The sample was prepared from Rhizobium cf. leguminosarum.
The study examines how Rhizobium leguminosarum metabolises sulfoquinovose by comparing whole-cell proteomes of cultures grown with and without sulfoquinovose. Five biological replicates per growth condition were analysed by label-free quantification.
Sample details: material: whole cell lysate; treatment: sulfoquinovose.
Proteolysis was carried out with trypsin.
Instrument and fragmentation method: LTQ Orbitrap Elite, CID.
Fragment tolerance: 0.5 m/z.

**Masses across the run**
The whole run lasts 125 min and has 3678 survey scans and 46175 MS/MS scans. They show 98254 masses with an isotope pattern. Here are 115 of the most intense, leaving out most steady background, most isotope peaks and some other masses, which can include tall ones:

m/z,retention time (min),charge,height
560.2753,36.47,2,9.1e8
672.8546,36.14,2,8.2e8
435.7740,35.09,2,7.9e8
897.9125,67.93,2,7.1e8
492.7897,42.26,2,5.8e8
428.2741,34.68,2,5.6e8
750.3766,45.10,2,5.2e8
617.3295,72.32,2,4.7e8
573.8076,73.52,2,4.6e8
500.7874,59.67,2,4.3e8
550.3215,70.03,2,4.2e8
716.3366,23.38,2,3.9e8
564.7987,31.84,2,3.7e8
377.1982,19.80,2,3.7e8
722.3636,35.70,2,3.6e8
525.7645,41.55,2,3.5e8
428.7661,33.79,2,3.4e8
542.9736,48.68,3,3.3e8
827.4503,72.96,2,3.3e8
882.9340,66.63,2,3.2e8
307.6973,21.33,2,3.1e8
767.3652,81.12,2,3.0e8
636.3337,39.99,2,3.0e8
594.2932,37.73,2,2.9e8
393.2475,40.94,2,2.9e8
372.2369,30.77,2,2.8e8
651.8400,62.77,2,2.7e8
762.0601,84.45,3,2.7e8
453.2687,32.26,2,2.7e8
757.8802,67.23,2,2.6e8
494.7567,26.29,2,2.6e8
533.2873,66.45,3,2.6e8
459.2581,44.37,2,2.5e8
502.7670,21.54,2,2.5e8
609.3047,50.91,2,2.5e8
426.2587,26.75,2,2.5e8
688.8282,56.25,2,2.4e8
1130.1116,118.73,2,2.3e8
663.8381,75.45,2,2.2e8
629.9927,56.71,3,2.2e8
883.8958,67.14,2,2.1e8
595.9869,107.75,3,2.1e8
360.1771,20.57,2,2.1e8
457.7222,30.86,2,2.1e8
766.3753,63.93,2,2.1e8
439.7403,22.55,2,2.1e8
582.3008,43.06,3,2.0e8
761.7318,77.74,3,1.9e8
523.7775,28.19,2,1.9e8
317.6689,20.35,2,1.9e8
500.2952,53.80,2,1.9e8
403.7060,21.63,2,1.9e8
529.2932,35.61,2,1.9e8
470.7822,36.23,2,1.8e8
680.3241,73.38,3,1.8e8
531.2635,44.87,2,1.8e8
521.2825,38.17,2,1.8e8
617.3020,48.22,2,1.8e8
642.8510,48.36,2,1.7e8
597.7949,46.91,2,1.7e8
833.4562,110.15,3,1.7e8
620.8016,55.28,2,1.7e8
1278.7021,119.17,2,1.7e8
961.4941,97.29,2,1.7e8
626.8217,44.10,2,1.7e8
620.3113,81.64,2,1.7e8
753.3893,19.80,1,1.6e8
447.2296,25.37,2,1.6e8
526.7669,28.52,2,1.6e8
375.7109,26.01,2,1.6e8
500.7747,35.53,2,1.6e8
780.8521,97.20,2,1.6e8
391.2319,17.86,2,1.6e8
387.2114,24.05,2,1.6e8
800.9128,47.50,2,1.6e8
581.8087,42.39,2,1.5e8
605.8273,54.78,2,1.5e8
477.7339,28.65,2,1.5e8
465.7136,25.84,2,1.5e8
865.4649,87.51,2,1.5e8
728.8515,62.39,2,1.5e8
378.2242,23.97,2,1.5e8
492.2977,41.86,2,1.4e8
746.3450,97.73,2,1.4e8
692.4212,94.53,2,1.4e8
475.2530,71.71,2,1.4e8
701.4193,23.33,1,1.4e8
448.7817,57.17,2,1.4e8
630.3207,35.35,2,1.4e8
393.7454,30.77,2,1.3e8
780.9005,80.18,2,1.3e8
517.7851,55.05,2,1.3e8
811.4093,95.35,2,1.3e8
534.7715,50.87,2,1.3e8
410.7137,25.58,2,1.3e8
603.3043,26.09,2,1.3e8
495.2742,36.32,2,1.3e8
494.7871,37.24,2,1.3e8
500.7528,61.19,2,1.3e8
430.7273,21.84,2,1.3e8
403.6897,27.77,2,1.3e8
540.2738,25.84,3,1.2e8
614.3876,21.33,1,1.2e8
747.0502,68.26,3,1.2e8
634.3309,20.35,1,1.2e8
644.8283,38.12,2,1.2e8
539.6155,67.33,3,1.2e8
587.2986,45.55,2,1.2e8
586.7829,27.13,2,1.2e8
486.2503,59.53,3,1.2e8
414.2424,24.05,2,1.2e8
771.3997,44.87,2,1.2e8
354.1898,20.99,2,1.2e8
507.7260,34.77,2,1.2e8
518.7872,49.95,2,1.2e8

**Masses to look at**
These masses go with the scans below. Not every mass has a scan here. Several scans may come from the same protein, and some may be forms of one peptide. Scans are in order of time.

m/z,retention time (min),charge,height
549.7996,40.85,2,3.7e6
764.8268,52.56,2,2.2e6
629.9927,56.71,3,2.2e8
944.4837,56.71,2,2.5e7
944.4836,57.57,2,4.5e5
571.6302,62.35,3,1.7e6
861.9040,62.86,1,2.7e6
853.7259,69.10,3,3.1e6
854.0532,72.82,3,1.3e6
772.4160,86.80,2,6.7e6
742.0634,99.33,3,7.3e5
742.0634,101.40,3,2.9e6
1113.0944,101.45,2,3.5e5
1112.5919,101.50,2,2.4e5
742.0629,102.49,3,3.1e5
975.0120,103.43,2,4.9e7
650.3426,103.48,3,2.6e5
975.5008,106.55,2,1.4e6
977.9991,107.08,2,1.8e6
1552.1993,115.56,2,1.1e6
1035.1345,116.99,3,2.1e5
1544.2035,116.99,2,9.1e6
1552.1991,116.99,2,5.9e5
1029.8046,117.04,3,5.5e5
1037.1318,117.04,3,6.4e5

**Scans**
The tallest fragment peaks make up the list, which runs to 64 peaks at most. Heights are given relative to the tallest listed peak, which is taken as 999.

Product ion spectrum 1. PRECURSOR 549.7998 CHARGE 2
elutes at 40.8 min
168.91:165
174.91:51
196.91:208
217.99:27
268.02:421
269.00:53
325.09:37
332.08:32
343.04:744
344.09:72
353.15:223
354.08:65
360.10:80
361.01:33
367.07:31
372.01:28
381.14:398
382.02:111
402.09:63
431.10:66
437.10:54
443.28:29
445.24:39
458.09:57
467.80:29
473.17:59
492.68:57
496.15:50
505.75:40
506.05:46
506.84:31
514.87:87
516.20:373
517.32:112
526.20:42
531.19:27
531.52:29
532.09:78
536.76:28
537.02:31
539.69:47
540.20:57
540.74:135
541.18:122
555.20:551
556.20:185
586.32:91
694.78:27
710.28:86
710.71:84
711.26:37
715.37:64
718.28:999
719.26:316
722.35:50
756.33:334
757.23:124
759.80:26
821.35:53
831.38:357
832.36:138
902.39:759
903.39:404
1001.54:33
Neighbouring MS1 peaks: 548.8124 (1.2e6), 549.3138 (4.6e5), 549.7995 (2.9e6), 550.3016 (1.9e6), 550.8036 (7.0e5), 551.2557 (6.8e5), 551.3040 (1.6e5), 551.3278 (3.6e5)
What it could be:
1) PVAIYPDPAR, 75%
2) PVALYPDPAR, 20%
I/L variants: identical fragment masses.
What each peak is, taking the likeliest candidate: 718.28 = y6, 902.39 = y8, 343.04 = y3, 555.20 = y5, 268.02 = b3, 903.39 = y8+i, 381.14 = b4, 831.38 = y7, 756.33 = b7, 719.26 = y6+i, 353.15 = a4, 196.91 = b2, 556.20 = y5+i, 168.91 = a2, 832.36 = y7+i, 540.74 = p-H2O^2, 757.23 = b7+i, 382.02 = b4+i, 458.09 = y4, 174.91 = y1, 526.20 = b5-H2O, 325.09 = y3-H2O, 1001.54 = y9

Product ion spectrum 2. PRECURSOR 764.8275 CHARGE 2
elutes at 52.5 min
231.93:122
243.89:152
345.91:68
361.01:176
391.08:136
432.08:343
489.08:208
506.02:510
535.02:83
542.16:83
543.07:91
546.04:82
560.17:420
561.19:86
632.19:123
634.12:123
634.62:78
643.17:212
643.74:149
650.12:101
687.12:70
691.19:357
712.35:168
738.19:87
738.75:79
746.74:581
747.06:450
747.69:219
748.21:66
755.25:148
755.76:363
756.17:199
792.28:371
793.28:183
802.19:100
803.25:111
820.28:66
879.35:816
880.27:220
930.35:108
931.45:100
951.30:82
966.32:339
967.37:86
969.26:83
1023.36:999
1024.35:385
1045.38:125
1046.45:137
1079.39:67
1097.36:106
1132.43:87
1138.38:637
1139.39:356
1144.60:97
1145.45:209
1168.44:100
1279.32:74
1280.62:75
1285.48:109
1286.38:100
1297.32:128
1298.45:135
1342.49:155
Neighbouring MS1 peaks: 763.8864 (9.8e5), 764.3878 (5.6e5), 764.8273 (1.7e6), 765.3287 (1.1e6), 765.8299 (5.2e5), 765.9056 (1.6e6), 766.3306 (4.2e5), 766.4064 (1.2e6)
What it could be:
1) WGFDGSSTMQAEGR, 99%
What each peak is: 1023.36 = y10, 879.35 = y8, 1138.38 = y11, 506.02 = b4, 560.17 = y5, 1024.35 = y10+i, 792.28 = y7, 755.76 = p-H2O^2, 691.19 = y6, 1139.39 = y11+i, 432.08 = y4, 966.32 = y9, 880.27 = y8+i, 643.17 = y12^2, 489.08 = b4-NH3, 793.28 = y7+i, 361.01 = y3, 1342.49 = y13, 243.89 = b2, 391.08 = b3, 1297.32 = b12, 632.19 = b6-H2O, 231.93 = y2, 1285.48 = y12, 1097.36 = b10, 650.12 = b6, 1286.38 = y12+i, 1168.44 = b11, 543.07 = y5-NH3, 561.19 = y5+i, 967.37 = y9+i, 969.26 = b9, 542.16 = y5-H2O, 951.30 = b9-H2O, 1279.32 = b12-H2O, 1079.39 = b10-H2O, 820.28 = b8-H2O

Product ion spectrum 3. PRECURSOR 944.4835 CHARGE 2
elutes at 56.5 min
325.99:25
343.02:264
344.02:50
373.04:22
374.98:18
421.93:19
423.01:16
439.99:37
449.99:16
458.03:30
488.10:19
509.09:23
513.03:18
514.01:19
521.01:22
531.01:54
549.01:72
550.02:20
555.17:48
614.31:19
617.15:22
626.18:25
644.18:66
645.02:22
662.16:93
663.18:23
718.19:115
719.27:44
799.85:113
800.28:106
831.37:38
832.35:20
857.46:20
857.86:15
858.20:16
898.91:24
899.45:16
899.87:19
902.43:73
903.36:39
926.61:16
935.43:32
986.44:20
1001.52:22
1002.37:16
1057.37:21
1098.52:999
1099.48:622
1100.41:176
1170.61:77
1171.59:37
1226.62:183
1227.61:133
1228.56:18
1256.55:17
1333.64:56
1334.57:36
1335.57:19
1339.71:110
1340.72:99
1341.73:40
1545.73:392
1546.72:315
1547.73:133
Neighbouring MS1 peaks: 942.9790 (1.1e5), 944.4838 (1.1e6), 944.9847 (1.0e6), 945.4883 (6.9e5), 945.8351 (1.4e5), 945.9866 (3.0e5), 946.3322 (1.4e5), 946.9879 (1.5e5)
What it could be:
1) SSDC(cam)VLKPVAIYPDPAR, 80%
2) SSDC(cam)VLKPVALYPDPAR, 20%
I/L variants: identical fragment masses.
What each peak is, taking the likeliest candidate: 1098.52 = y10, 1099.48 = y10+i, 1545.73 = b14, 1546.72 = b14+i, 343.02 = y3, 1226.62 = y11, 1227.61 = y11+i, 718.19 = y6, 799.85 = y14^2, 1339.71 = y12, 1340.72 = y12+i, 662.16 = b6, 1170.61 = b11, 902.43 = y8, 549.01 = b5, 644.18 = b6-H2O, 1333.64 = b12, 531.01 = b5-H2O, 555.17 = y5, 719.27 = y6+i, 903.36 = y8+i, 831.37 = y7, 1171.59 = b11+i, 1334.57 = b12+i, 935.43 = p-H2O^2, 458.03 = y4, 663.18 = b6+i, 645.02 = b6-H2O+i, 1001.52 = y9, 1057.37 = b10, 986.44 = b9, 550.02 = b5+i, 832.35 = y7+i, 1002.37 = y9+i

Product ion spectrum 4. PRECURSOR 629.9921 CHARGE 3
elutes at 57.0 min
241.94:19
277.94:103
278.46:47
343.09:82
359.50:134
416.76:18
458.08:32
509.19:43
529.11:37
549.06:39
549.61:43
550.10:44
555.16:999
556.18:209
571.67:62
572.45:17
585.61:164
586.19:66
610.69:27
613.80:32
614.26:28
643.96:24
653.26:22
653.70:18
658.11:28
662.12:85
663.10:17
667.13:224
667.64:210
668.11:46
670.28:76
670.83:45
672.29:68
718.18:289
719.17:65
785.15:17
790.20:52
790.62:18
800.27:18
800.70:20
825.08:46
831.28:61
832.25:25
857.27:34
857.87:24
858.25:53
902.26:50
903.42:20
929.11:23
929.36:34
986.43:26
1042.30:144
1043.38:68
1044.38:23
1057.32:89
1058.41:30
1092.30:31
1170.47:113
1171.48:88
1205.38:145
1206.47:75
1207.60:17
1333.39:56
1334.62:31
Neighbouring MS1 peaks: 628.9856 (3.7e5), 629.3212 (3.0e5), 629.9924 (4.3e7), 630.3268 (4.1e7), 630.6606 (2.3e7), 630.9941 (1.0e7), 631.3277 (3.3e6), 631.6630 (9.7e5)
What it could be:
1) SSDC(cam)VLKPVAIYPDPAR, 80%
2) SSDC(cam)VLKPVALYPDPAR, 20%
I/L variants: identical fragment masses.
What each peak is, taking the likeliest candidate: 555.16 = y5, 718.18 = y6, 667.13 = b12^2, 556.18 = y5+i, 585.61 = b11^2, 359.50 = y6^2, 1170.47 = b11, 277.94 = y5^2, 1057.32 = b10, 1171.48 = b11+i, 662.12 = b6, 343.09 = y3, 670.28 = y12^2, 719.17 = y6+i, 831.28 = y7, 790.20 = b7, 902.26 = y8, 549.61 = y10^2, 549.06 = b5, 529.11 = b10^2, 458.08 = y4, 613.80 = y11^2, 1058.41 = b10+i, 986.43 = b9, 832.25 = y7+i, 903.42 = y8+i, 663.10 = b6+i

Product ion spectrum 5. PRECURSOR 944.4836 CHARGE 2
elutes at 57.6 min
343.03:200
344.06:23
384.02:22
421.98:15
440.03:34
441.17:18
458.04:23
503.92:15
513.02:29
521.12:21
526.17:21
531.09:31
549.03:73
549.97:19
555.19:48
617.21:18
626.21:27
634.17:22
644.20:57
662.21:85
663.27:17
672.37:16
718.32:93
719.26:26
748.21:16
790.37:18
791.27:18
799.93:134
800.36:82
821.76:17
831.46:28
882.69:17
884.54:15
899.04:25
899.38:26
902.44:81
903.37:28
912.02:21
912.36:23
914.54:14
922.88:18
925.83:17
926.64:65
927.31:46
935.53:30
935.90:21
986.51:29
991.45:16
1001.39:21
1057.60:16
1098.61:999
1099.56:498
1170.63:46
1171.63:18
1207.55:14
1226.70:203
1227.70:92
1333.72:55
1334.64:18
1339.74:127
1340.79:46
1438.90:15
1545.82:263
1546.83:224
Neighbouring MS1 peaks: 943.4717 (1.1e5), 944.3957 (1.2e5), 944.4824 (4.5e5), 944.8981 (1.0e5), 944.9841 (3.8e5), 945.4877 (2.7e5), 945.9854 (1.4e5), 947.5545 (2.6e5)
What it could be:
1) SSDC(cam)VLKPVAIYPDPAR, 80%
2) SSDC(cam)VLKPVALYPDPAR, 20%
I/L variants: identical fragment masses.
What each peak is, taking the likeliest candidate: 1098.61 = y10, 1099.56 = y10+i, 1545.82 = b14, 1546.83 = b14+i, 1226.70 = y11, 343.03 = y3, 799.93 = y14^2, 1339.74 = y12, 718.32 = y6, 1227.70 = y11+i, 662.21 = b6, 902.44 = y8, 549.03 = b5, 644.20 = b6-H2O, 1333.72 = b12, 555.19 = y5, 1170.63 = b11, 1340.79 = y12+i, 531.09 = b5-H2O, 935.53 = p-H2O^2, 986.51 = b9, 831.46 = y7, 903.37 = y8+i, 719.26 = y6+i, 634.17 = a6, 1001.39 = y9, 521.12 = a5, 549.97 = b5+i, 1334.64 = b12+i, 790.37 = b7, 1171.63 = b11+i, 663.27 = b6+i

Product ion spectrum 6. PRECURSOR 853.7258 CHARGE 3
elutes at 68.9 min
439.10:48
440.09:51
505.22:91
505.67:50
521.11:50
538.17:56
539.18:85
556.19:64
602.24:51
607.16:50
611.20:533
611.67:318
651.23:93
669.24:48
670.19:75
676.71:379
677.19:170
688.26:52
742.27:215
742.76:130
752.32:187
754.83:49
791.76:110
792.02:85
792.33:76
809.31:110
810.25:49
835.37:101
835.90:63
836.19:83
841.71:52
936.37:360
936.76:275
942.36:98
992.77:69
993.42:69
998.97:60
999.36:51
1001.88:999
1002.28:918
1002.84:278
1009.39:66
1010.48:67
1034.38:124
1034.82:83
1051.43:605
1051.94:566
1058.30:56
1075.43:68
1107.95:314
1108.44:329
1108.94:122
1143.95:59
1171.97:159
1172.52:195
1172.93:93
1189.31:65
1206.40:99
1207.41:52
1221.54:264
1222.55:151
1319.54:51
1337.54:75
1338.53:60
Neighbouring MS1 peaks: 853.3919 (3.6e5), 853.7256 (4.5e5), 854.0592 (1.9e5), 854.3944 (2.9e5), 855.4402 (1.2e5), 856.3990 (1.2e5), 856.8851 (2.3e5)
What it could be:
1) TNGALVMC(cam)EVMMPDGVTPHASNAR as its M+1 isotope, 99%
What each peak is: 1001.88 = y18^2, 1051.43 = y19^2, 611.20 = y12^2, 676.71 = y13^2, 936.37 = y17^2, 1108.44 = y20^2, 1221.54 = y12, 742.27 = y14^2, 1172.52 = y22^2, 752.32 = y7, 1222.55 = y12+i, 791.76 = y15^2, 835.37 = y8-H2O, 1206.40 = b11, 505.22 = y10^2, 539.18 = b6-NH3, 1337.54 = b12, 1075.43 = b10, 1009.39 = y10, 556.19 = b6, 1338.53 = b12+i, 1207.41 = b11+i, 1319.54 = b12-H2O

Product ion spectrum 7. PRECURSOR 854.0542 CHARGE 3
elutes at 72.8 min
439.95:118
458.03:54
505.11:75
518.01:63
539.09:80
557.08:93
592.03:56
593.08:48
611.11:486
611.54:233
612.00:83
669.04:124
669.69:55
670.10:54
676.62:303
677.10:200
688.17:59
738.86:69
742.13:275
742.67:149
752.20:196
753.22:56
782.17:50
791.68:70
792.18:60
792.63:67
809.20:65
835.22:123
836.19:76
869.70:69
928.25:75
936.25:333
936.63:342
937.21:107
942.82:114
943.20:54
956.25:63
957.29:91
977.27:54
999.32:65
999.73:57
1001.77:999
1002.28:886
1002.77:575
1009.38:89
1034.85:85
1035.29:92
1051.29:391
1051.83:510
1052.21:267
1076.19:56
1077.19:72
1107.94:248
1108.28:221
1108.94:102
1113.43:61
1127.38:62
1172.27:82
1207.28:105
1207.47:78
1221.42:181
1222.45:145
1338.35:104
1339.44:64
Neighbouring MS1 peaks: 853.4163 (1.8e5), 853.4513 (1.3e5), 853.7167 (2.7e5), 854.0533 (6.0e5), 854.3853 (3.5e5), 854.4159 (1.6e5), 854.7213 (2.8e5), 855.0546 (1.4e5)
What it could be:
1) SNGALVM(ox)C(cam)EVMMPDGVTPHASNAR, 65%
2) other, 35%
What each peak is: 611.11 = y12^2, 936.63 = y17^2, 676.62 = y13^2, 752.20 = y7, 1221.42 = y12, 742.67 = y14^2, 1222.45 = y12+i, 1009.38 = y10, 792.18 = y15^2, 753.22 = y7+i

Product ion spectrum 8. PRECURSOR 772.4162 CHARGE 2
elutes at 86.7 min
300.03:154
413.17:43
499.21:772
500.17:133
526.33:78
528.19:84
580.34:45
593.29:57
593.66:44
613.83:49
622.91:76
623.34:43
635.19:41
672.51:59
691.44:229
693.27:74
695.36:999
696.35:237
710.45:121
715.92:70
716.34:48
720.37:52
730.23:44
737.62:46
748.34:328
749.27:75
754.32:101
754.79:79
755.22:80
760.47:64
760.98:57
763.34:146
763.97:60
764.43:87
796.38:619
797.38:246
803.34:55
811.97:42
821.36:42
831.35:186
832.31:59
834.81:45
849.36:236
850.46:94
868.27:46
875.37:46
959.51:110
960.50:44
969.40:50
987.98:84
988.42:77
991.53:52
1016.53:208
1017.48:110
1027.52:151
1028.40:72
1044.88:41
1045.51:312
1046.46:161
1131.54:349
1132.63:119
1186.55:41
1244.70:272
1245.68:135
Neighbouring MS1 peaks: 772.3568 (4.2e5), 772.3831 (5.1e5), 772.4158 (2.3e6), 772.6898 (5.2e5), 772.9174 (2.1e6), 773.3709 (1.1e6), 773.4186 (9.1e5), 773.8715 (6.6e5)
What it could be:
1) IWLDGYTPVPNLR, 99%
What each peak is: 695.36 = y6, 499.21 = y4, 796.38 = y7, 1131.54 = y10, 748.34 = b6, 1045.51 = b9, 1244.70 = y11, 797.38 = y7+i, 696.35 = y6+i, 849.36 = b7, 1016.53 = y9, 831.35 = b7-H2O, 1046.46 = b9+i, 300.03 = b2, 1027.52 = b9-H2O, 763.34 = p-H2O^2, 1245.68 = y11+i, 500.17 = y4+i, 1132.63 = y10+i, 959.51 = y8, 1017.48 = y9+i, 850.46 = b7+i, 528.19 = b4, 622.91 = y11^2, 749.27 = b6+i, 1028.40 = b9-H2O+i, 715.92 = y12^2, 832.31 = b7-H2O+i, 720.37 = a6, 580.34 = y5-H2O, 730.23 = b6-H2O, 960.50 = y8+i, 413.17 = b3, 821.36 = a7

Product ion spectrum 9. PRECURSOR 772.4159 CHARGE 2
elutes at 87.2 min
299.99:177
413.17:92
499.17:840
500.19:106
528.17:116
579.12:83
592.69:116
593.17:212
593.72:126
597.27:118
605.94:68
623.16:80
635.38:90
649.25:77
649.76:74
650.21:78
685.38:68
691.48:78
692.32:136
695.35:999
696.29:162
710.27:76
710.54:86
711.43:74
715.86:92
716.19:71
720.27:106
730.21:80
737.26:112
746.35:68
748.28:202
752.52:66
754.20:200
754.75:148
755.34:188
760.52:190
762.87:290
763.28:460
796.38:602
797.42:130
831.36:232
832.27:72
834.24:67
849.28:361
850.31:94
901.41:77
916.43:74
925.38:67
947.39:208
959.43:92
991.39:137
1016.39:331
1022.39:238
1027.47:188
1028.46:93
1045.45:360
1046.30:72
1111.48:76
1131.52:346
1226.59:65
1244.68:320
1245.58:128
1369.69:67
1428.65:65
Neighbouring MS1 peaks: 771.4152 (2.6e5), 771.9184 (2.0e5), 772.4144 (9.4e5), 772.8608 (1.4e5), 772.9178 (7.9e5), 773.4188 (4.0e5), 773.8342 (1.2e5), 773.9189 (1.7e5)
The same precursor as scan 8. Shared peaks include scan 8's y4, y6, y7, y8, y9, y10, y11 and y12^2.
What it could be:
1) IWLDGYTPVPNLR, 99%
What each peak is: 695.35 = y6, 499.17 = y4, 796.38 = y7, 763.28 = p-H2O^2, 849.28 = b7, 1045.45 = b9, 1131.52 = y10, 1016.39 = y9, 1244.68 = y11, 831.36 = b7-H2O, 748.28 = b6, 1027.47 = b9-H2O, 299.99 = b2, 696.29 = y6+i, 797.42 = y7+i, 1245.58 = y11+i, 528.17 = b4, 720.27 = a6, 850.31 = b7+i, 1028.46 = b9-H2O+i, 959.43 = y8, 715.86 = y12^2, 413.17 = b3, 730.21 = b6-H2O, 1046.30 = b9+i, 832.27 = b7-H2O+i, 1369.69 = b12, 1226.59 = y11-H2O

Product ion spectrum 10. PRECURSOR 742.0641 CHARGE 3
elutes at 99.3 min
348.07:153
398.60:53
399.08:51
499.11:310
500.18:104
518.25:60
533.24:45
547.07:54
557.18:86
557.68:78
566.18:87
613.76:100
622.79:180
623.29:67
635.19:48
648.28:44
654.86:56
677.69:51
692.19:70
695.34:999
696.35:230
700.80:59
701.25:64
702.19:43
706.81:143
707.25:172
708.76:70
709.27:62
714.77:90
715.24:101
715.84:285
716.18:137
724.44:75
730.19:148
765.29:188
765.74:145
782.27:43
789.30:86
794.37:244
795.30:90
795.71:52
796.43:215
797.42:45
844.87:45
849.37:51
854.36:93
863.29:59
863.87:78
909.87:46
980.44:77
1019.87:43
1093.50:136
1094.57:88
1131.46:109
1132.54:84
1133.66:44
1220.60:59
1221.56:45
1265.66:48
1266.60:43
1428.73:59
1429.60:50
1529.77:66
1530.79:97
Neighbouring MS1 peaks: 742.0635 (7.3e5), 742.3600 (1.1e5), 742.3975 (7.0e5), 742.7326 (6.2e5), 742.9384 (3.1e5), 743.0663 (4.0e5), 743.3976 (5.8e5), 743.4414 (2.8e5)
Relative to scan 8, this peptide measures about 680.35 Da heavier. The peaks in common include scan 8's y4, y6, y7, y10, y11^2 and y12^2. Moved by the same mass: scan 8's b2 to 980.44 (b7 here), b3 to 1093.50 (b8 here), b6 to 1428.73 (b11 here), b7 to 1529.77 (b12 here).
What it could be:
1) FKLEYIWLDGYTPVPNLR, 90%
What each peak is: 695.34 = y6, 499.11 = y4, 715.84 = y12^2, 794.37 = b6, 696.35 = y6+i, 796.43 = y7, 765.29 = b12^2, 622.79 = y11^2, 348.07 = y6^2, 706.81 = y12-H2O^2 or b11-NH3^2, 1093.50 = b8, 1131.46 = y10, 715.24 = b11^2, 613.76 = y11-H2O^2, 854.36 = y14^2 or b14-H2O^2, 795.30 = b6+i, 1094.57 = b8+i, 566.18 = y10^2, 557.18 = y10-H2O^2, 1132.54 = y10+i, 980.44 = b7, 1529.77 = b12, 518.25 = b4, 1428.73 = b11, 863.29 = b14^2, 398.60 = y7^2, 1429.60 = b11+i, 1265.66 = b10, 844.87 = y14-H2O^2, 797.42 = y7+i, 1266.60 = b10+i

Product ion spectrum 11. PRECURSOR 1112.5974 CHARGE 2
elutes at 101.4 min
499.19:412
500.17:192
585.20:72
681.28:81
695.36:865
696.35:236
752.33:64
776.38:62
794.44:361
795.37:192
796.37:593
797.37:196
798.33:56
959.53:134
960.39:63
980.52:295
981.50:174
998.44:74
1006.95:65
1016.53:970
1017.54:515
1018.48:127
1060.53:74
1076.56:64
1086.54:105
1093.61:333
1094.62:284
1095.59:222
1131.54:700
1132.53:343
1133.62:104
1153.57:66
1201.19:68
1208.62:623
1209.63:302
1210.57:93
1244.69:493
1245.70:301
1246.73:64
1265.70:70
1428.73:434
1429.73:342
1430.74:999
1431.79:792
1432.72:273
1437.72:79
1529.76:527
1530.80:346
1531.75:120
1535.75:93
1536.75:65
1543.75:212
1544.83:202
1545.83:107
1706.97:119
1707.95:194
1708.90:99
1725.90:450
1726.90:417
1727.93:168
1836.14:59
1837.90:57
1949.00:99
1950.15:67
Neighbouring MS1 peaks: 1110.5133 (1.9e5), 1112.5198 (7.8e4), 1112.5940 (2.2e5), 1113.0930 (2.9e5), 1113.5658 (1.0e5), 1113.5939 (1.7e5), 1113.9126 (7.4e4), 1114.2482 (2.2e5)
Same neutral mass as scan 10, in a different charge state, but 2 min later. The peaks in common include scan 10's b8, b10, b11, b12, y4, y6, y7 and y10.
What it could be:
1) FKLEYIWLDGYTPVPNLR, 99%
What each peak is: 1430.74 = y12, 1016.53 = y9, 695.36 = y6, 1431.79 = y12+i, 1131.54 = y10, 1208.62 = b9, 796.37 = y7, 1529.76 = b12, 1017.54 = y9+i, 1244.69 = y11, 1725.90 = b14, 1428.73 = b11, 1726.90 = b14+i, 499.19 = y4, 794.44 = b6, 1530.80 = b12+i, 1132.53 = y10+i, 1429.73 = b11+i, 1093.61 = b8, 1209.63 = b9+i, 1245.70 = y11+i, 980.52 = b7, 1094.62 = b8+i, 696.35 = y6+i, 1543.75 = y13, 1544.83 = y13+i, 797.37 = y7+i, 1707.95 = b14-H2O, 795.37 = b6+i, 981.50 = b7+i, 959.53 = y8, 1706.97 = y14, 1949.00 = y16, 1708.90 = b14-H2O+i, 681.28 = b5, 998.44 = y9-H2O, 1265.70 = b10, 1950.15 = y16+i, 1076.56 = b8-NH3, 960.39 = y8+i, 776.38 = b6-H2O

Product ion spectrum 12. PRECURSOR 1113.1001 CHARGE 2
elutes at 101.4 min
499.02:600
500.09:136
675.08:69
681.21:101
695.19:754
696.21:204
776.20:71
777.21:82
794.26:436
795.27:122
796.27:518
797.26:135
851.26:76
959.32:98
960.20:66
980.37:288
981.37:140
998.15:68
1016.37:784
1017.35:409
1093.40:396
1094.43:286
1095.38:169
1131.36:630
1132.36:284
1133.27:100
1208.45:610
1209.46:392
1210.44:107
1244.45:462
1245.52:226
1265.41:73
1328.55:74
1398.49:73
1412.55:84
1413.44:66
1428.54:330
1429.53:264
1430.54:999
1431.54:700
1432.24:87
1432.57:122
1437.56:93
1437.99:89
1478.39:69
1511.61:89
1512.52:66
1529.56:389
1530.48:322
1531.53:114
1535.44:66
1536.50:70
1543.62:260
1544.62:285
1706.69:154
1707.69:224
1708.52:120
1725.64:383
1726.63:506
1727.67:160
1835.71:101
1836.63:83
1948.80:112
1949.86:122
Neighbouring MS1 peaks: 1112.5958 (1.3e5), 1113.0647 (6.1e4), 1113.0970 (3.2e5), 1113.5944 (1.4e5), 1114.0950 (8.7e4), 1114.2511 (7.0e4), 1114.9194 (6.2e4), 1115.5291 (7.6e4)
What it could be:
1) FKLEYIWLDGYTPVPNLR as its M+1 isotope, 90%
What each peak is: 1430.54 = y12, 1016.37 = y9, 695.19 = y6, 1431.54 = y12+i, 1131.36 = y10, 1208.45 = b9, 499.02 = y4, 796.27 = y7, 1726.63 = b14+i, 1244.45 = y11, 794.26 = b6, 1017.35 = y9+i, 1093.40 = b8, 1209.46 = b9+i, 1529.56 = b12, 1725.64 = b14, 1428.54 = b11, 1530.48 = b12+i, 980.37 = b7, 1094.43 = b8+i, 1544.62 = y13+i, 1132.36 = y10+i, 1429.53 = b11+i, 1543.62 = y13, 1245.52 = y11+i, 1707.69 = b14-H2O, 696.21 = y6+i, 1706.69 = y14, 981.37 = b7+i, 797.26 = y7+i, 795.27 = b6+i, 1949.86 = y16+i, 1708.52 = b14-H2O+i, 1948.80 = y16, 1835.71 = y15, 681.21 = b5, 959.32 = y8, 1511.61 = b12-H2O, 1412.55 = y12-H2O, 1836.63 = y15+i, 777.21 = b6-NH3, 1265.41 = b10, 776.20 = b6-H2O, 960.20 = y8+i

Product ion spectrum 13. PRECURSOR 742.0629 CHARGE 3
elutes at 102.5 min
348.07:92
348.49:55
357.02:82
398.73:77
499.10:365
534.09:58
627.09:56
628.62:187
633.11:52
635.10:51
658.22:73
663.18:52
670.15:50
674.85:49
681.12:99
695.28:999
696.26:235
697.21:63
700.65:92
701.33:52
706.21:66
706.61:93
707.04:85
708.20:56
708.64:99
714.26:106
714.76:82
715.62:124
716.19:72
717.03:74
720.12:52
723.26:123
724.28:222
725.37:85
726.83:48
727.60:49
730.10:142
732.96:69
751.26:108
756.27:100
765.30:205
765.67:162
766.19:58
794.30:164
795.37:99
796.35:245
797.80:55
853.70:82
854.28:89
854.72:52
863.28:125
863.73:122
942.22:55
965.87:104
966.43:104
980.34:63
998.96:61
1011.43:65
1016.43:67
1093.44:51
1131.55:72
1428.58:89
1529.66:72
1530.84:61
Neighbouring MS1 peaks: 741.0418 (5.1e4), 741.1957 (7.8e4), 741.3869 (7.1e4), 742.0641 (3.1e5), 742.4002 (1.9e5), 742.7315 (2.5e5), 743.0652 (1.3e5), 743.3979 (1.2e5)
The same precursor as scan 10, but 3 min later. Shared peaks include scan 10's b14^2, y4, y6, y6^2, y7, y7^2, y10 and y12^2.
What it could be:
1) FKLEYIWLDGYTPVPNLR, 99%
What each peak is: 695.28 = y6, 499.10 = y4, 796.35 = y7, 696.26 = y6+i, 765.30 = b12^2, 794.30 = b6, 863.28 = b14^2, 715.62 = y12^2, 965.87 = y16-H2O^2, 756.27 = b12-H2O^2, 681.12 = b5, 795.37 = b6+i, 348.07 = y6^2, 1428.58 = b11, 853.70 = y14^2, 714.76 = b11^2, 398.73 = y7^2, 1529.66 = b12, 1131.55 = y10, 1016.43 = y9, 980.34 = b7, 1530.84 = b12+i, 663.18 = b5-H2O, 633.11 = b10^2, 1093.44 = b8

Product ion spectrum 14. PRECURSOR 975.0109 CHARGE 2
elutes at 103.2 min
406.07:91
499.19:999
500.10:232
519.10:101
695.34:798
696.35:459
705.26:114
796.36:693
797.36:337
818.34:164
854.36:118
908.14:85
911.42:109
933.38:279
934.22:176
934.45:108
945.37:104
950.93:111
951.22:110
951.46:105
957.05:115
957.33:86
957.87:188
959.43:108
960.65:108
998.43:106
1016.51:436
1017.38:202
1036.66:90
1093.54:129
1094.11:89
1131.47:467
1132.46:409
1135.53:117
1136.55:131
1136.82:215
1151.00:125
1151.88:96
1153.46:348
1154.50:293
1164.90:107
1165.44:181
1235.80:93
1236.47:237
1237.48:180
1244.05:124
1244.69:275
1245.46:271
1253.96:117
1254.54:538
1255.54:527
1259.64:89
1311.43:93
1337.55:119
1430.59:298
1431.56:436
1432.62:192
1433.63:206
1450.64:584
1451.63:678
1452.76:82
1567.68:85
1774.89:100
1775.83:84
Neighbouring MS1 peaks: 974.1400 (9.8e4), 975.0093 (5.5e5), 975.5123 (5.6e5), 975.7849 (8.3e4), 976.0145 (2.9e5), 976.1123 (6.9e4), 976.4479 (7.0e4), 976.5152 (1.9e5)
Against scan 13, the neutral mass is about 275.16 Da lighter. Shared peaks include scan 13's y4, y6, y7, y9 and y10. Shifted by that mass: scan 13's b5 to 406.07 (b3 here), b6 to 519.10 (b4 here), b7 to 705.26 (b5 here), b8 to 818.34 (b6 here), b11 to 1153.46 (b9 here).
What it could be:
1) LEYIWLDGYTPVPNLR, 99%
What each peak is: 499.19 = y4, 695.34 = y6, 796.36 = y7, 1450.64 = b12, 1254.54 = b10, 1255.54 = b10+i, 1131.47 = y10, 696.35 = y6+i, 1016.51 = y9, 1132.46 = y10+i, 1153.46 = b9, 797.36 = y7+i, 1430.59 = y12, 1154.50 = b9+i, 933.38 = b7, 1244.69 = y11, 1236.47 = b10-H2O, 500.10 = y4+i, 1017.38 = y9+i, 1237.48 = b10-H2O+i, 934.22 = b7+i, 818.34 = b6, 854.36 = y14^2, 1135.53 = b9-H2O, 705.26 = b5, 959.43 = y8, 998.43 = y9-H2O, 519.10 = b4, 1774.89 = b15, 406.07 = b3, 1775.83 = b15+i

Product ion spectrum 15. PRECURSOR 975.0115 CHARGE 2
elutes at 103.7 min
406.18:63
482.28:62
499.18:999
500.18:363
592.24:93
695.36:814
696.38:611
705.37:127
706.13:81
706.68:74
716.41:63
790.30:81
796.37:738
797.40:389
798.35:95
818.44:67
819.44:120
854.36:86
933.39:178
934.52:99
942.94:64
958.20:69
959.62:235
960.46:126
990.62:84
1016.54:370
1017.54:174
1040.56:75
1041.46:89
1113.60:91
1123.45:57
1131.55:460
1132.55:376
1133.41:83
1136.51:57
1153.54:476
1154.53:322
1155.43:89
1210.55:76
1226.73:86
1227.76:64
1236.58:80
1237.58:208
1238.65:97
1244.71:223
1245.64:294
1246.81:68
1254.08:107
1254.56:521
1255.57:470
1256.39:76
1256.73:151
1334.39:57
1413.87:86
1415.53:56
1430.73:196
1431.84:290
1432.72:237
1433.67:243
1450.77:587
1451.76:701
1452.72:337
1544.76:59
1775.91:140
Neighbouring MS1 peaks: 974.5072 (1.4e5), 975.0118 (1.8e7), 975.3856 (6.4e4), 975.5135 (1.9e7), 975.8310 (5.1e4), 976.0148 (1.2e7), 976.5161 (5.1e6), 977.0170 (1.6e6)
Same precursor as scan 14. The peaks in common include scan 14's y4, y6, y7, y8, y9, y10, y11 and y12.
What it could be:
1) LEYIWLDGYTPVPNLR, 99%
What each peak is: 499.18 = y4, 695.36 = y6, 796.37 = y7, 1450.77 = b12, 1254.56 = b10, 1153.54 = b9, 1255.57 = b10+i, 1131.55 = y10, 797.40 = y7+i, 1132.55 = y10+i, 1016.54 = y9, 500.18 = y4+i, 1154.53 = b9+i, 959.62 = y8, 1244.71 = y11, 1430.73 = y12, 933.39 = b7, 1017.54 = y9+i, 705.37 = b5, 960.46 = y8+i, 934.52 = b7+i, 1113.60 = y10-H2O, 1236.58 = b10-H2O, 818.44 = b6, 406.18 = b3, 482.28 = y4-NH3, 1136.51 = b9-NH3

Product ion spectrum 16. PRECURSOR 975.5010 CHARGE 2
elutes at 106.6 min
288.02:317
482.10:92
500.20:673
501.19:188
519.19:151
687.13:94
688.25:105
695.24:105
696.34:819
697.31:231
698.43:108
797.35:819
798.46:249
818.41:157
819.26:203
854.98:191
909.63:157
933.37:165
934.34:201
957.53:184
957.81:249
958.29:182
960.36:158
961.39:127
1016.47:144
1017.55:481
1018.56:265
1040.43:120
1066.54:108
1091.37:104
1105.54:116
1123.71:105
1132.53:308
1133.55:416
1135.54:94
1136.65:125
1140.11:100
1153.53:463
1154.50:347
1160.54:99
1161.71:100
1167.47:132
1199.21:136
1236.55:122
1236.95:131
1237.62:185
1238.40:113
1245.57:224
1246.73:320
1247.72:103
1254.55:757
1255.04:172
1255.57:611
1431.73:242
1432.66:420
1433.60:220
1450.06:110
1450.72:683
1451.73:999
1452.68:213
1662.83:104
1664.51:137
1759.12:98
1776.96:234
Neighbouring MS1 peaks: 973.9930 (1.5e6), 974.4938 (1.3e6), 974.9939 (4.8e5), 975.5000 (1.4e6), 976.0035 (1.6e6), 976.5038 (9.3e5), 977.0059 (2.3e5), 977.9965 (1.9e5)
Compared with scan 15, the neutral mass is about 0.98 Da heavier. Shared peaks include scan 15's b6, b7, b9, b10 and b12.
What it could be:
1) LEYIWLDGYTPVPN(deam)LR, 98%
What each peak is: 696.34 = y6, 797.35 = y7, 1254.55 = b10, 1450.72 = b12, 500.20 = y4, 1017.55 = y9, 1153.53 = b9, 1432.66 = b12-H2O, 1154.50 = b9+i, 288.02 = y2, 1132.53 = y10, 1018.56 = y9+i, 798.46 = y7+i, 1431.73 = y12, 697.31 = y6+i, 1245.57 = y11, 1433.60 = b12-H2O+i, 933.37 = b7, 960.36 = y8, 818.41 = b6, 519.19 = b4, 1236.55 = b10-H2O, 688.25 = b5-NH3, 1662.83 = b14, 1135.54 = b9-H2O

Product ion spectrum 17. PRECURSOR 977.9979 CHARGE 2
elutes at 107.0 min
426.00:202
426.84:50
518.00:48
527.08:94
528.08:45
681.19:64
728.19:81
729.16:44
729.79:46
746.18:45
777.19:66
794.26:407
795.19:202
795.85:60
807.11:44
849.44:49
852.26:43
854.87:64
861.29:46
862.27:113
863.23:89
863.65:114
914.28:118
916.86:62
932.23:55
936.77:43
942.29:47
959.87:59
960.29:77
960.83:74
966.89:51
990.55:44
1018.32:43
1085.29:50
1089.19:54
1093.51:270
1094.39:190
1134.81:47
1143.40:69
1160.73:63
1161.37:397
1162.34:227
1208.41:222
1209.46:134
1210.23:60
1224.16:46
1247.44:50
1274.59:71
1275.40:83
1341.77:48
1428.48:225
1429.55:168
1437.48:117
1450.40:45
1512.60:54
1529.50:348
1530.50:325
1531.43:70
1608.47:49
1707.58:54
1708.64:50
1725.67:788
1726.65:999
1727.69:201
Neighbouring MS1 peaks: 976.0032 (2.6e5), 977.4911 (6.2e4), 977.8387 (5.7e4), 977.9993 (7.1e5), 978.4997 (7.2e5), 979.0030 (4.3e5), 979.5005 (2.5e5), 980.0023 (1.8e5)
Against scan 13, this peptide measures about 269.19 Da lighter. The peaks in common include that scan's b5, b6, b8, b11 and b12. Shifted by that mass: that scan's y6 to 426.00 (y4 here), y7 to 527.08 (y5 here), y10 to 862.27 (y8 here).
What it could be:
1) FKLEYIWLDGYTPVPN, 99%
What each peak is: 1726.65 = b14+i, 1725.67 = b14, 794.26 = b6, 1161.37 = y10, 1529.50 = b12, 1530.50 = b12+i, 1093.51 = b8, 1162.34 = y10+i, 1428.48 = b11, 1208.41 = b9, 795.19 = b6+i, 426.00 = y4, 1094.39 = b8+i, 1429.55 = b11+i, 1209.46 = b9+i, 1437.48 = y12, 862.27 = y8, 527.08 = y5, 1143.40 = y10-H2O, 777.19 = b6-NH3, 681.19 = b5, 1512.60 = b12-NH3, 1707.58 = b14-H2O, 1247.44 = b10-H2O, 426.84 = y4+i, 518.00 = b4

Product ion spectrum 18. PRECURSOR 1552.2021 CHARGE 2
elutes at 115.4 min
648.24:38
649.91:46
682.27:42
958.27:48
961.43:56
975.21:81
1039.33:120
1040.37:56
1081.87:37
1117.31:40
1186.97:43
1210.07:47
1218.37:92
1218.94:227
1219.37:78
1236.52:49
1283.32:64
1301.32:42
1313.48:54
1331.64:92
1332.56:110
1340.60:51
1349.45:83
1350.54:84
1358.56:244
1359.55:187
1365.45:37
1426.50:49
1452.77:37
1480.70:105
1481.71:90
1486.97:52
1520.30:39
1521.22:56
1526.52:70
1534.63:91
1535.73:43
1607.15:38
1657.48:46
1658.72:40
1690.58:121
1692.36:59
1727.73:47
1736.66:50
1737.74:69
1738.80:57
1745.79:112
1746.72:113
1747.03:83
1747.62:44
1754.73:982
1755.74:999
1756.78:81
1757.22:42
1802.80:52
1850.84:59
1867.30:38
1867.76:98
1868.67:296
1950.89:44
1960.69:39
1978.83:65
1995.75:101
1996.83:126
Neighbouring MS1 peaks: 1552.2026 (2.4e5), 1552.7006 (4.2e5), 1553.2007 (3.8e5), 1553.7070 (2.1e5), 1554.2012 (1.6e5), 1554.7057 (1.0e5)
What it could be:
1) EFDEFPTLEQLPLWGFDGSSTM(ox)QAEGR, 90%
What each peak is: 1755.74 = y16+i, 1754.73 = y16, 1358.56 = y13, 1218.94 = y22^2, 1359.55 = y13+i, 1996.83 = y18+i, 1039.33 = y10, 1746.72 = b14+i, 1745.79 = b14, 1332.56 = b11-NH3, 1995.75 = y18, 1867.76 = y17, 1331.64 = b11-H2O, 1218.37 = b10-H2O, 1350.54 = b11+i, 1349.45 = b11, 1526.52 = y14-H2O, 1737.74 = y16-NH3, 1978.83 = y18-NH3, 1850.84 = y17-NH3, 1738.80 = y16-NH3+i, 1040.37 = y10+i, 961.43 = b8-H2O, 1802.80 = b15, 1340.60 = y13-H2O, 1736.66 = y16-H2O, 1236.52 = b10, 1727.73 = b14-H2O, 1301.32 = y12

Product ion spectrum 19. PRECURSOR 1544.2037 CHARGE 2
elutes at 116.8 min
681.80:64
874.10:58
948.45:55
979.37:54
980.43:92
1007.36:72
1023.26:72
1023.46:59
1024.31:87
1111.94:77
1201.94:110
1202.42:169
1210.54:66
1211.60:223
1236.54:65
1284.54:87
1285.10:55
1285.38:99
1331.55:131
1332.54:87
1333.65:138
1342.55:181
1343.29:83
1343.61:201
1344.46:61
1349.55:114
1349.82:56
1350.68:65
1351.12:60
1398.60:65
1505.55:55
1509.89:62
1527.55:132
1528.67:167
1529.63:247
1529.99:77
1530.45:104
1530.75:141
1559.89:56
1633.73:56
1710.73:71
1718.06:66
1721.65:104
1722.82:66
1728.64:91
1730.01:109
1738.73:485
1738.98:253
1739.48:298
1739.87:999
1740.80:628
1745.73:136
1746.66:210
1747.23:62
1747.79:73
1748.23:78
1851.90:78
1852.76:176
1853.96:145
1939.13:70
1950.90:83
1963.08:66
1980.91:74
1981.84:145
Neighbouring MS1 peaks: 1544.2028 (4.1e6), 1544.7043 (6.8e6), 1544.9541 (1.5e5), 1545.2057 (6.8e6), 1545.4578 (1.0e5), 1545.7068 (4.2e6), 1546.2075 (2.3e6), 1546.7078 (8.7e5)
Compared with scan 18, this peptide measures about 16.00 Da lighter. Shared peaks include that scan's b10, b11 and b14. Moved by the same mass: that scan's y10 to 1023.26, y12 to 1285.38, y13 to 1342.55, y16 to 1738.73, y17 to 1851.90.
What it could be:
1) EFDEFPTLEQLPLWGFDGSSTMQAEGR, 90%
What each peak is: 1738.73 = y16, 1342.55 = y13, 1528.67 = y14, 1745.73 = b14, 1331.55 = b11-H2O, 1349.55 = b11, 1721.65 = y16-NH3, 1285.38 = y12, 1728.64 = b14-NH3, 1284.54 = y23^2, 1851.90 = y17, 1023.26 = y10, 1722.82 = y16-NH3+i, 1210.54 = y22^2, 1236.54 = b10, 1559.89 = b13, 948.45 = y9-H2O, 979.37 = b8

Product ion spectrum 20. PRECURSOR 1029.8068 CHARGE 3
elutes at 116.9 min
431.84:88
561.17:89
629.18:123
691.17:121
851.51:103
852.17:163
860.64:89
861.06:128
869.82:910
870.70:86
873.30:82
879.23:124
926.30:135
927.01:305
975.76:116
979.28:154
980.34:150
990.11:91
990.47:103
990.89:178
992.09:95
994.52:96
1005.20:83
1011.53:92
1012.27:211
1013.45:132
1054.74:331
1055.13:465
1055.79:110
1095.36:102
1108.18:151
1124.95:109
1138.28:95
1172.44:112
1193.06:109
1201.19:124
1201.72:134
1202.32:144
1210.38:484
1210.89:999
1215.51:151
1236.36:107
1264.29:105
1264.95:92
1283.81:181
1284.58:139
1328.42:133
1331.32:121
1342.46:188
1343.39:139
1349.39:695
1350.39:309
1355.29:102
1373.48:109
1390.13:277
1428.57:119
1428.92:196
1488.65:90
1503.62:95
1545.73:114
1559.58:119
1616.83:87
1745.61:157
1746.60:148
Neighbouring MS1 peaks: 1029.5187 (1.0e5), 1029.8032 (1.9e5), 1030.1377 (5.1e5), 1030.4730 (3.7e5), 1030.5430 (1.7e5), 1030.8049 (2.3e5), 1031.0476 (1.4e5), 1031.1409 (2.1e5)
Same neutral mass as scan 19, in a different charge state and at about the same time. The peaks in common include that scan's b8, b10, b11, b13, b14, y13 and y22^2.
What it could be:
1) EFDEFPTLEQLPLWGFDGSSTMQAEGR, 90%
What each peak is: 1210.89 = y22^2, 869.82 = y16^2, 1349.39 = b11, 1055.13 = y19^2, 1350.39 = b11+i, 1428.92 = b25^2, 1342.46 = y13, 1283.81 = y23^2, 1745.61 = b14, 979.28 = b8, 1108.18 = b9, 1746.60 = b14+i, 1343.39 = y13+i, 926.30 = y17^2, 1328.42 = b23^2, 879.23 = y8, 691.17 = y6, 1559.58 = b13, 975.76 = b16^2, 1236.36 = b10, 1264.29 = b22^2, 990.47 = y18^2, 1138.28 = y11, 1005.20 = y10-H2O, 873.30 = b14^2

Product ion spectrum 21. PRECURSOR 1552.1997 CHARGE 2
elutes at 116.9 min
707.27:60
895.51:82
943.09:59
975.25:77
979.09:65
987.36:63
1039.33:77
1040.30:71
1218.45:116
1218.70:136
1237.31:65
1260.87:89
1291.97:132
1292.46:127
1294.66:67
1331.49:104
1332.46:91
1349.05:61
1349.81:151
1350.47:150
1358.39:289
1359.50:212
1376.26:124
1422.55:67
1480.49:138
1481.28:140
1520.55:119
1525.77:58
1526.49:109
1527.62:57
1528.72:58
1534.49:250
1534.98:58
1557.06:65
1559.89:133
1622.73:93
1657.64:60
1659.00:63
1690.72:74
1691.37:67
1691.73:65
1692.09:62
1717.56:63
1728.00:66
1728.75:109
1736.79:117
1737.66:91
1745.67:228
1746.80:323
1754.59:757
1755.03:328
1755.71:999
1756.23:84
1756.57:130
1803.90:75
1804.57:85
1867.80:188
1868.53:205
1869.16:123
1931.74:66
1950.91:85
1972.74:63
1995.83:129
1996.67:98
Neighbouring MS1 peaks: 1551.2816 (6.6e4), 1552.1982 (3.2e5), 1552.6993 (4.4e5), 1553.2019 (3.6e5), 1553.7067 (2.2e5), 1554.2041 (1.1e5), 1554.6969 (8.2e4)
Same precursor as scan 18. The peaks in common include that scan's b14, y10, y13, y16, y17 and y18.
What it could be:
1) EFDEFPTLEQLPLWGFDGSSTM(ox)QAEGR, 90%
What each peak is: 1754.59 = y16, 1358.39 = y13, 1745.67 = b14, 1359.50 = y13+i, 1867.80 = y17, 1559.89 = b13, 1291.97 = y23^2, 1995.83 = y18, 1736.79 = y16-H2O, 1218.45 = b10-H2O, 1526.49 = y14-H2O, 1728.75 = b14-NH3, 1331.49 = b11-H2O, 1996.67 = y18+i, 1737.66 = y16-H2O+i, 895.51 = y8, 1039.33 = y10, 1931.74 = b16-H2O, 707.27 = y6, 1657.64 = y15

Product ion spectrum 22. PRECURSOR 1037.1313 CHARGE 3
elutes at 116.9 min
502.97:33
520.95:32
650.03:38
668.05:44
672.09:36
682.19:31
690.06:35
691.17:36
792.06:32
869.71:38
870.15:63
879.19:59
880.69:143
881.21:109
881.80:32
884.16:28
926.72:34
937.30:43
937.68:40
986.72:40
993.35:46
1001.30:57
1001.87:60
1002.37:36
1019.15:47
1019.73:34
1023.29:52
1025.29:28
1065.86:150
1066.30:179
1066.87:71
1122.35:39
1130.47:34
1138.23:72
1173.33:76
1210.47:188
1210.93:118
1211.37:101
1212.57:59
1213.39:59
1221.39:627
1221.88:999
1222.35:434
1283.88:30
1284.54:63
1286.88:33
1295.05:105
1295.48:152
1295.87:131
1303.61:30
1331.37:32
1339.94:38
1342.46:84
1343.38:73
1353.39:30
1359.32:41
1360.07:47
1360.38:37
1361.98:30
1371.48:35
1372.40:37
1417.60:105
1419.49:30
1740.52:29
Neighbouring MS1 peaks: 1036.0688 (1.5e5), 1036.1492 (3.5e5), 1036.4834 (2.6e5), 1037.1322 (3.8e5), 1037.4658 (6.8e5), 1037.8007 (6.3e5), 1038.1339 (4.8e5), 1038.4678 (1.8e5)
Compared with scan 20, this peptide measures about 21.97 Da heavier. Shared peaks include that scan's y6, y8, y11, y13 and y16^2. Shifted by that mass, divided by the ion's charge: scan 20's b9 to 1130.47, b11 to 1371.48, y19^2 to 1066.30, y22^2 to 1221.88.
What it could be:
1) EFDEFPTLEQLPLWGFDGSSTMQAEGR + a sodium ion in place of a proton (+21.982 Da) (site open), 90%
What each peak is: 1221.88 = y22^2, 1210.47 = b21^2, 1066.30 = y19^2, 1295.48 = y23^2, 1417.60 = y25^2, 1342.46 = y13, 1343.38 = y13+i, 1138.23 = y11, 879.19 = y8, 1023.29 = y10, 668.05 = b5, 1122.35 = y20^2, 869.71 = y16^2, 650.03 = b5-H2O, 1372.40 = b11+i, 691.17 = y6, 1371.48 = b11, 1130.47 = b9, 520.95 = b4, 1353.39 = b11-H2O

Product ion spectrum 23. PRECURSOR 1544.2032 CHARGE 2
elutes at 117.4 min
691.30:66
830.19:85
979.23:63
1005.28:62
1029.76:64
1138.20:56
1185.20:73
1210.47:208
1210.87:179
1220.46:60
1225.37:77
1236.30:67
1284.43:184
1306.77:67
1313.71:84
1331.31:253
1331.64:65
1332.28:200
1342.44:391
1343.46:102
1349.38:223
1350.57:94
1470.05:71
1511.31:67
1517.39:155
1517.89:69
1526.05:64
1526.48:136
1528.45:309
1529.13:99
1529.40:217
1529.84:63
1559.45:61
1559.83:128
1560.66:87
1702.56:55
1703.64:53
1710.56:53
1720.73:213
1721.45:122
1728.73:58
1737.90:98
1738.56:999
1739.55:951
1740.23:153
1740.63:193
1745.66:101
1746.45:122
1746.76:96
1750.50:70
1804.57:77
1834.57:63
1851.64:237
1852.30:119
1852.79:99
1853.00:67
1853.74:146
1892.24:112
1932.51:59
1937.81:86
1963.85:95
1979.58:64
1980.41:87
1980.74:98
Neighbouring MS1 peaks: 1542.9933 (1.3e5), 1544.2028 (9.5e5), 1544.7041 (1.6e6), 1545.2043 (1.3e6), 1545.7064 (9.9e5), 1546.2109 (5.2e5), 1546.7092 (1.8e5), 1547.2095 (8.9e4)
The same precursor as scan 19. Shared peaks include that scan's b13, b14, y13, y14, y16, y17, y22^2 and y23^2.
What it could be:
1) EFDEFPTLEQLPLWGFDGSSTMQAEGR, 90%
What each peak is: 1738.56 = y16, 1739.55 = y16+i, 1342.44 = y13, 1528.45 = y14, 1331.31 = b11-H2O, 1851.64 = y17, 1349.38 = b11, 1210.47 = y22^2, 1284.43 = y23^2, 1559.83 = b13, 1343.46 = y13+i, 1745.66 = b14, 1350.57 = b11+i, 1980.41 = y18+i, 1560.66 = b13+i, 1511.31 = y14-NH3, 1236.30 = b10, 691.30 = y6, 1979.58 = y18, 1834.57 = y17-NH3, 979.23 = b8, 1005.28 = y10-H2O, 1728.73 = b14-NH3, 1138.20 = y11

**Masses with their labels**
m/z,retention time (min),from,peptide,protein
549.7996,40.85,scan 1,PVAIYPDPAR (I or L uncertain),Glutamine synthetase (A0A179BRW2)
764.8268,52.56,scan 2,WGFDGSSTMQAEGR,Glutamine synthetase (A0A179BRW2)
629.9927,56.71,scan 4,SSDC(cam)VLKPVAIYPDPAR (I or L uncertain),Glutamine synthetase (A0A179BRW2)
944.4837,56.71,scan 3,SSDC(cam)VLKPVAIYPDPAR (I or L uncertain),Glutamine synthetase (A0A179BRW2)
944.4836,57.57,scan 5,SSDC(cam)VLKPVAIYPDPAR (I or L uncertain),Glutamine synthetase (A0A179BRW2)
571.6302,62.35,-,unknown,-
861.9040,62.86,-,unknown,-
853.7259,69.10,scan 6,TNGALVMC(cam)EVMMPDGVTPHASNAR as its M+1 isotope,Glutamine synthetase (A0A179BRW2)
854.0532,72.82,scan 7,SNGALVM(ox)C(cam)EVMMPDGVTPHASNAR (uncertain),"a variant or close relative of Glutamine synthetase (A0A179BRW2), if the peptide is right"
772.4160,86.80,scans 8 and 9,IWLDGYTPVPNLR,Glutamine synthetase (A0A179BRW2)
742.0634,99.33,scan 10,FKLEYIWLDGYTPVPNLR,Glutamine synthetase (A0A179BRW2)
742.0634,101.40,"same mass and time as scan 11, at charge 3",FKLEYIWLDGYTPVPNLR,Glutamine synthetase (A0A179BRW2)
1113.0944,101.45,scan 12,FKLEYIWLDGYTPVPNLR as its M+1 isotope,Glutamine synthetase (A0A179BRW2)
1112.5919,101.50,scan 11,FKLEYIWLDGYTPVPNLR,Glutamine synthetase (A0A179BRW2)
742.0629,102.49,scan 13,FKLEYIWLDGYTPVPNLR,Glutamine synthetase (A0A179BRW2)
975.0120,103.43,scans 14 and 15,LEYIWLDGYTPVPNLR,Glutamine synthetase (A0A179BRW2)
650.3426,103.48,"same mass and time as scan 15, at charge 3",LEYIWLDGYTPVPNLR,Glutamine synthetase (A0A179BRW2)
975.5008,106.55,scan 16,LEYIWLDGYTPVPN(deam)LR,Glutamine synthetase (A0A179BRW2)
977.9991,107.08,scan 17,FKLEYIWLDGYTPVPN,Glutamine synthetase (A0A179BRW2)
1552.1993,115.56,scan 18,EFDEFPTLEQLPLWGFDGSSTM(ox)QAEGR,Glutamine synthetase (A0A179BRW2)
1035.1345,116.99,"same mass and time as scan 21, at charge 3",EFDEFPTLEQLPLWGFDGSSTM(ox)QAEGR,Glutamine synthetase (A0A179BRW2)
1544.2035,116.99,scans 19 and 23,EFDEFPTLEQLPLWGFDGSSTMQAEGR,Glutamine synthetase (A0A179BRW2)
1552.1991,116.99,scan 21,EFDEFPTLEQLPLWGFDGSSTM(ox)QAEGR,Glutamine synthetase (A0A179BRW2)
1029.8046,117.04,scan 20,EFDEFPTLEQLPLWGFDGSSTMQAEGR,Glutamine synthetase (A0A179BRW2)
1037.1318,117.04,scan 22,"EFDEFPTLEQLPLWGFDGSSTMQAEGR and a sodium ion in place of a proton (+21.982 Da), position not fixed by the fragments",Glutamine synthetase (A0A179BRW2)

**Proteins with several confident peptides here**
- Scans 1, 2, 3, 4, 5, 6, 8, 9, 10, 11, 12, 13, 14, 15, 16, 17, 18, 19, 20, 21, 22 and 23: 9 peptides of Glutamine synthetase (A4U53_02630, A0A179BRW2, Rhizobium leguminosarum). These scans cover residues 4-21 and 28-95 of its 346 residues. Scan 7 may belong here too.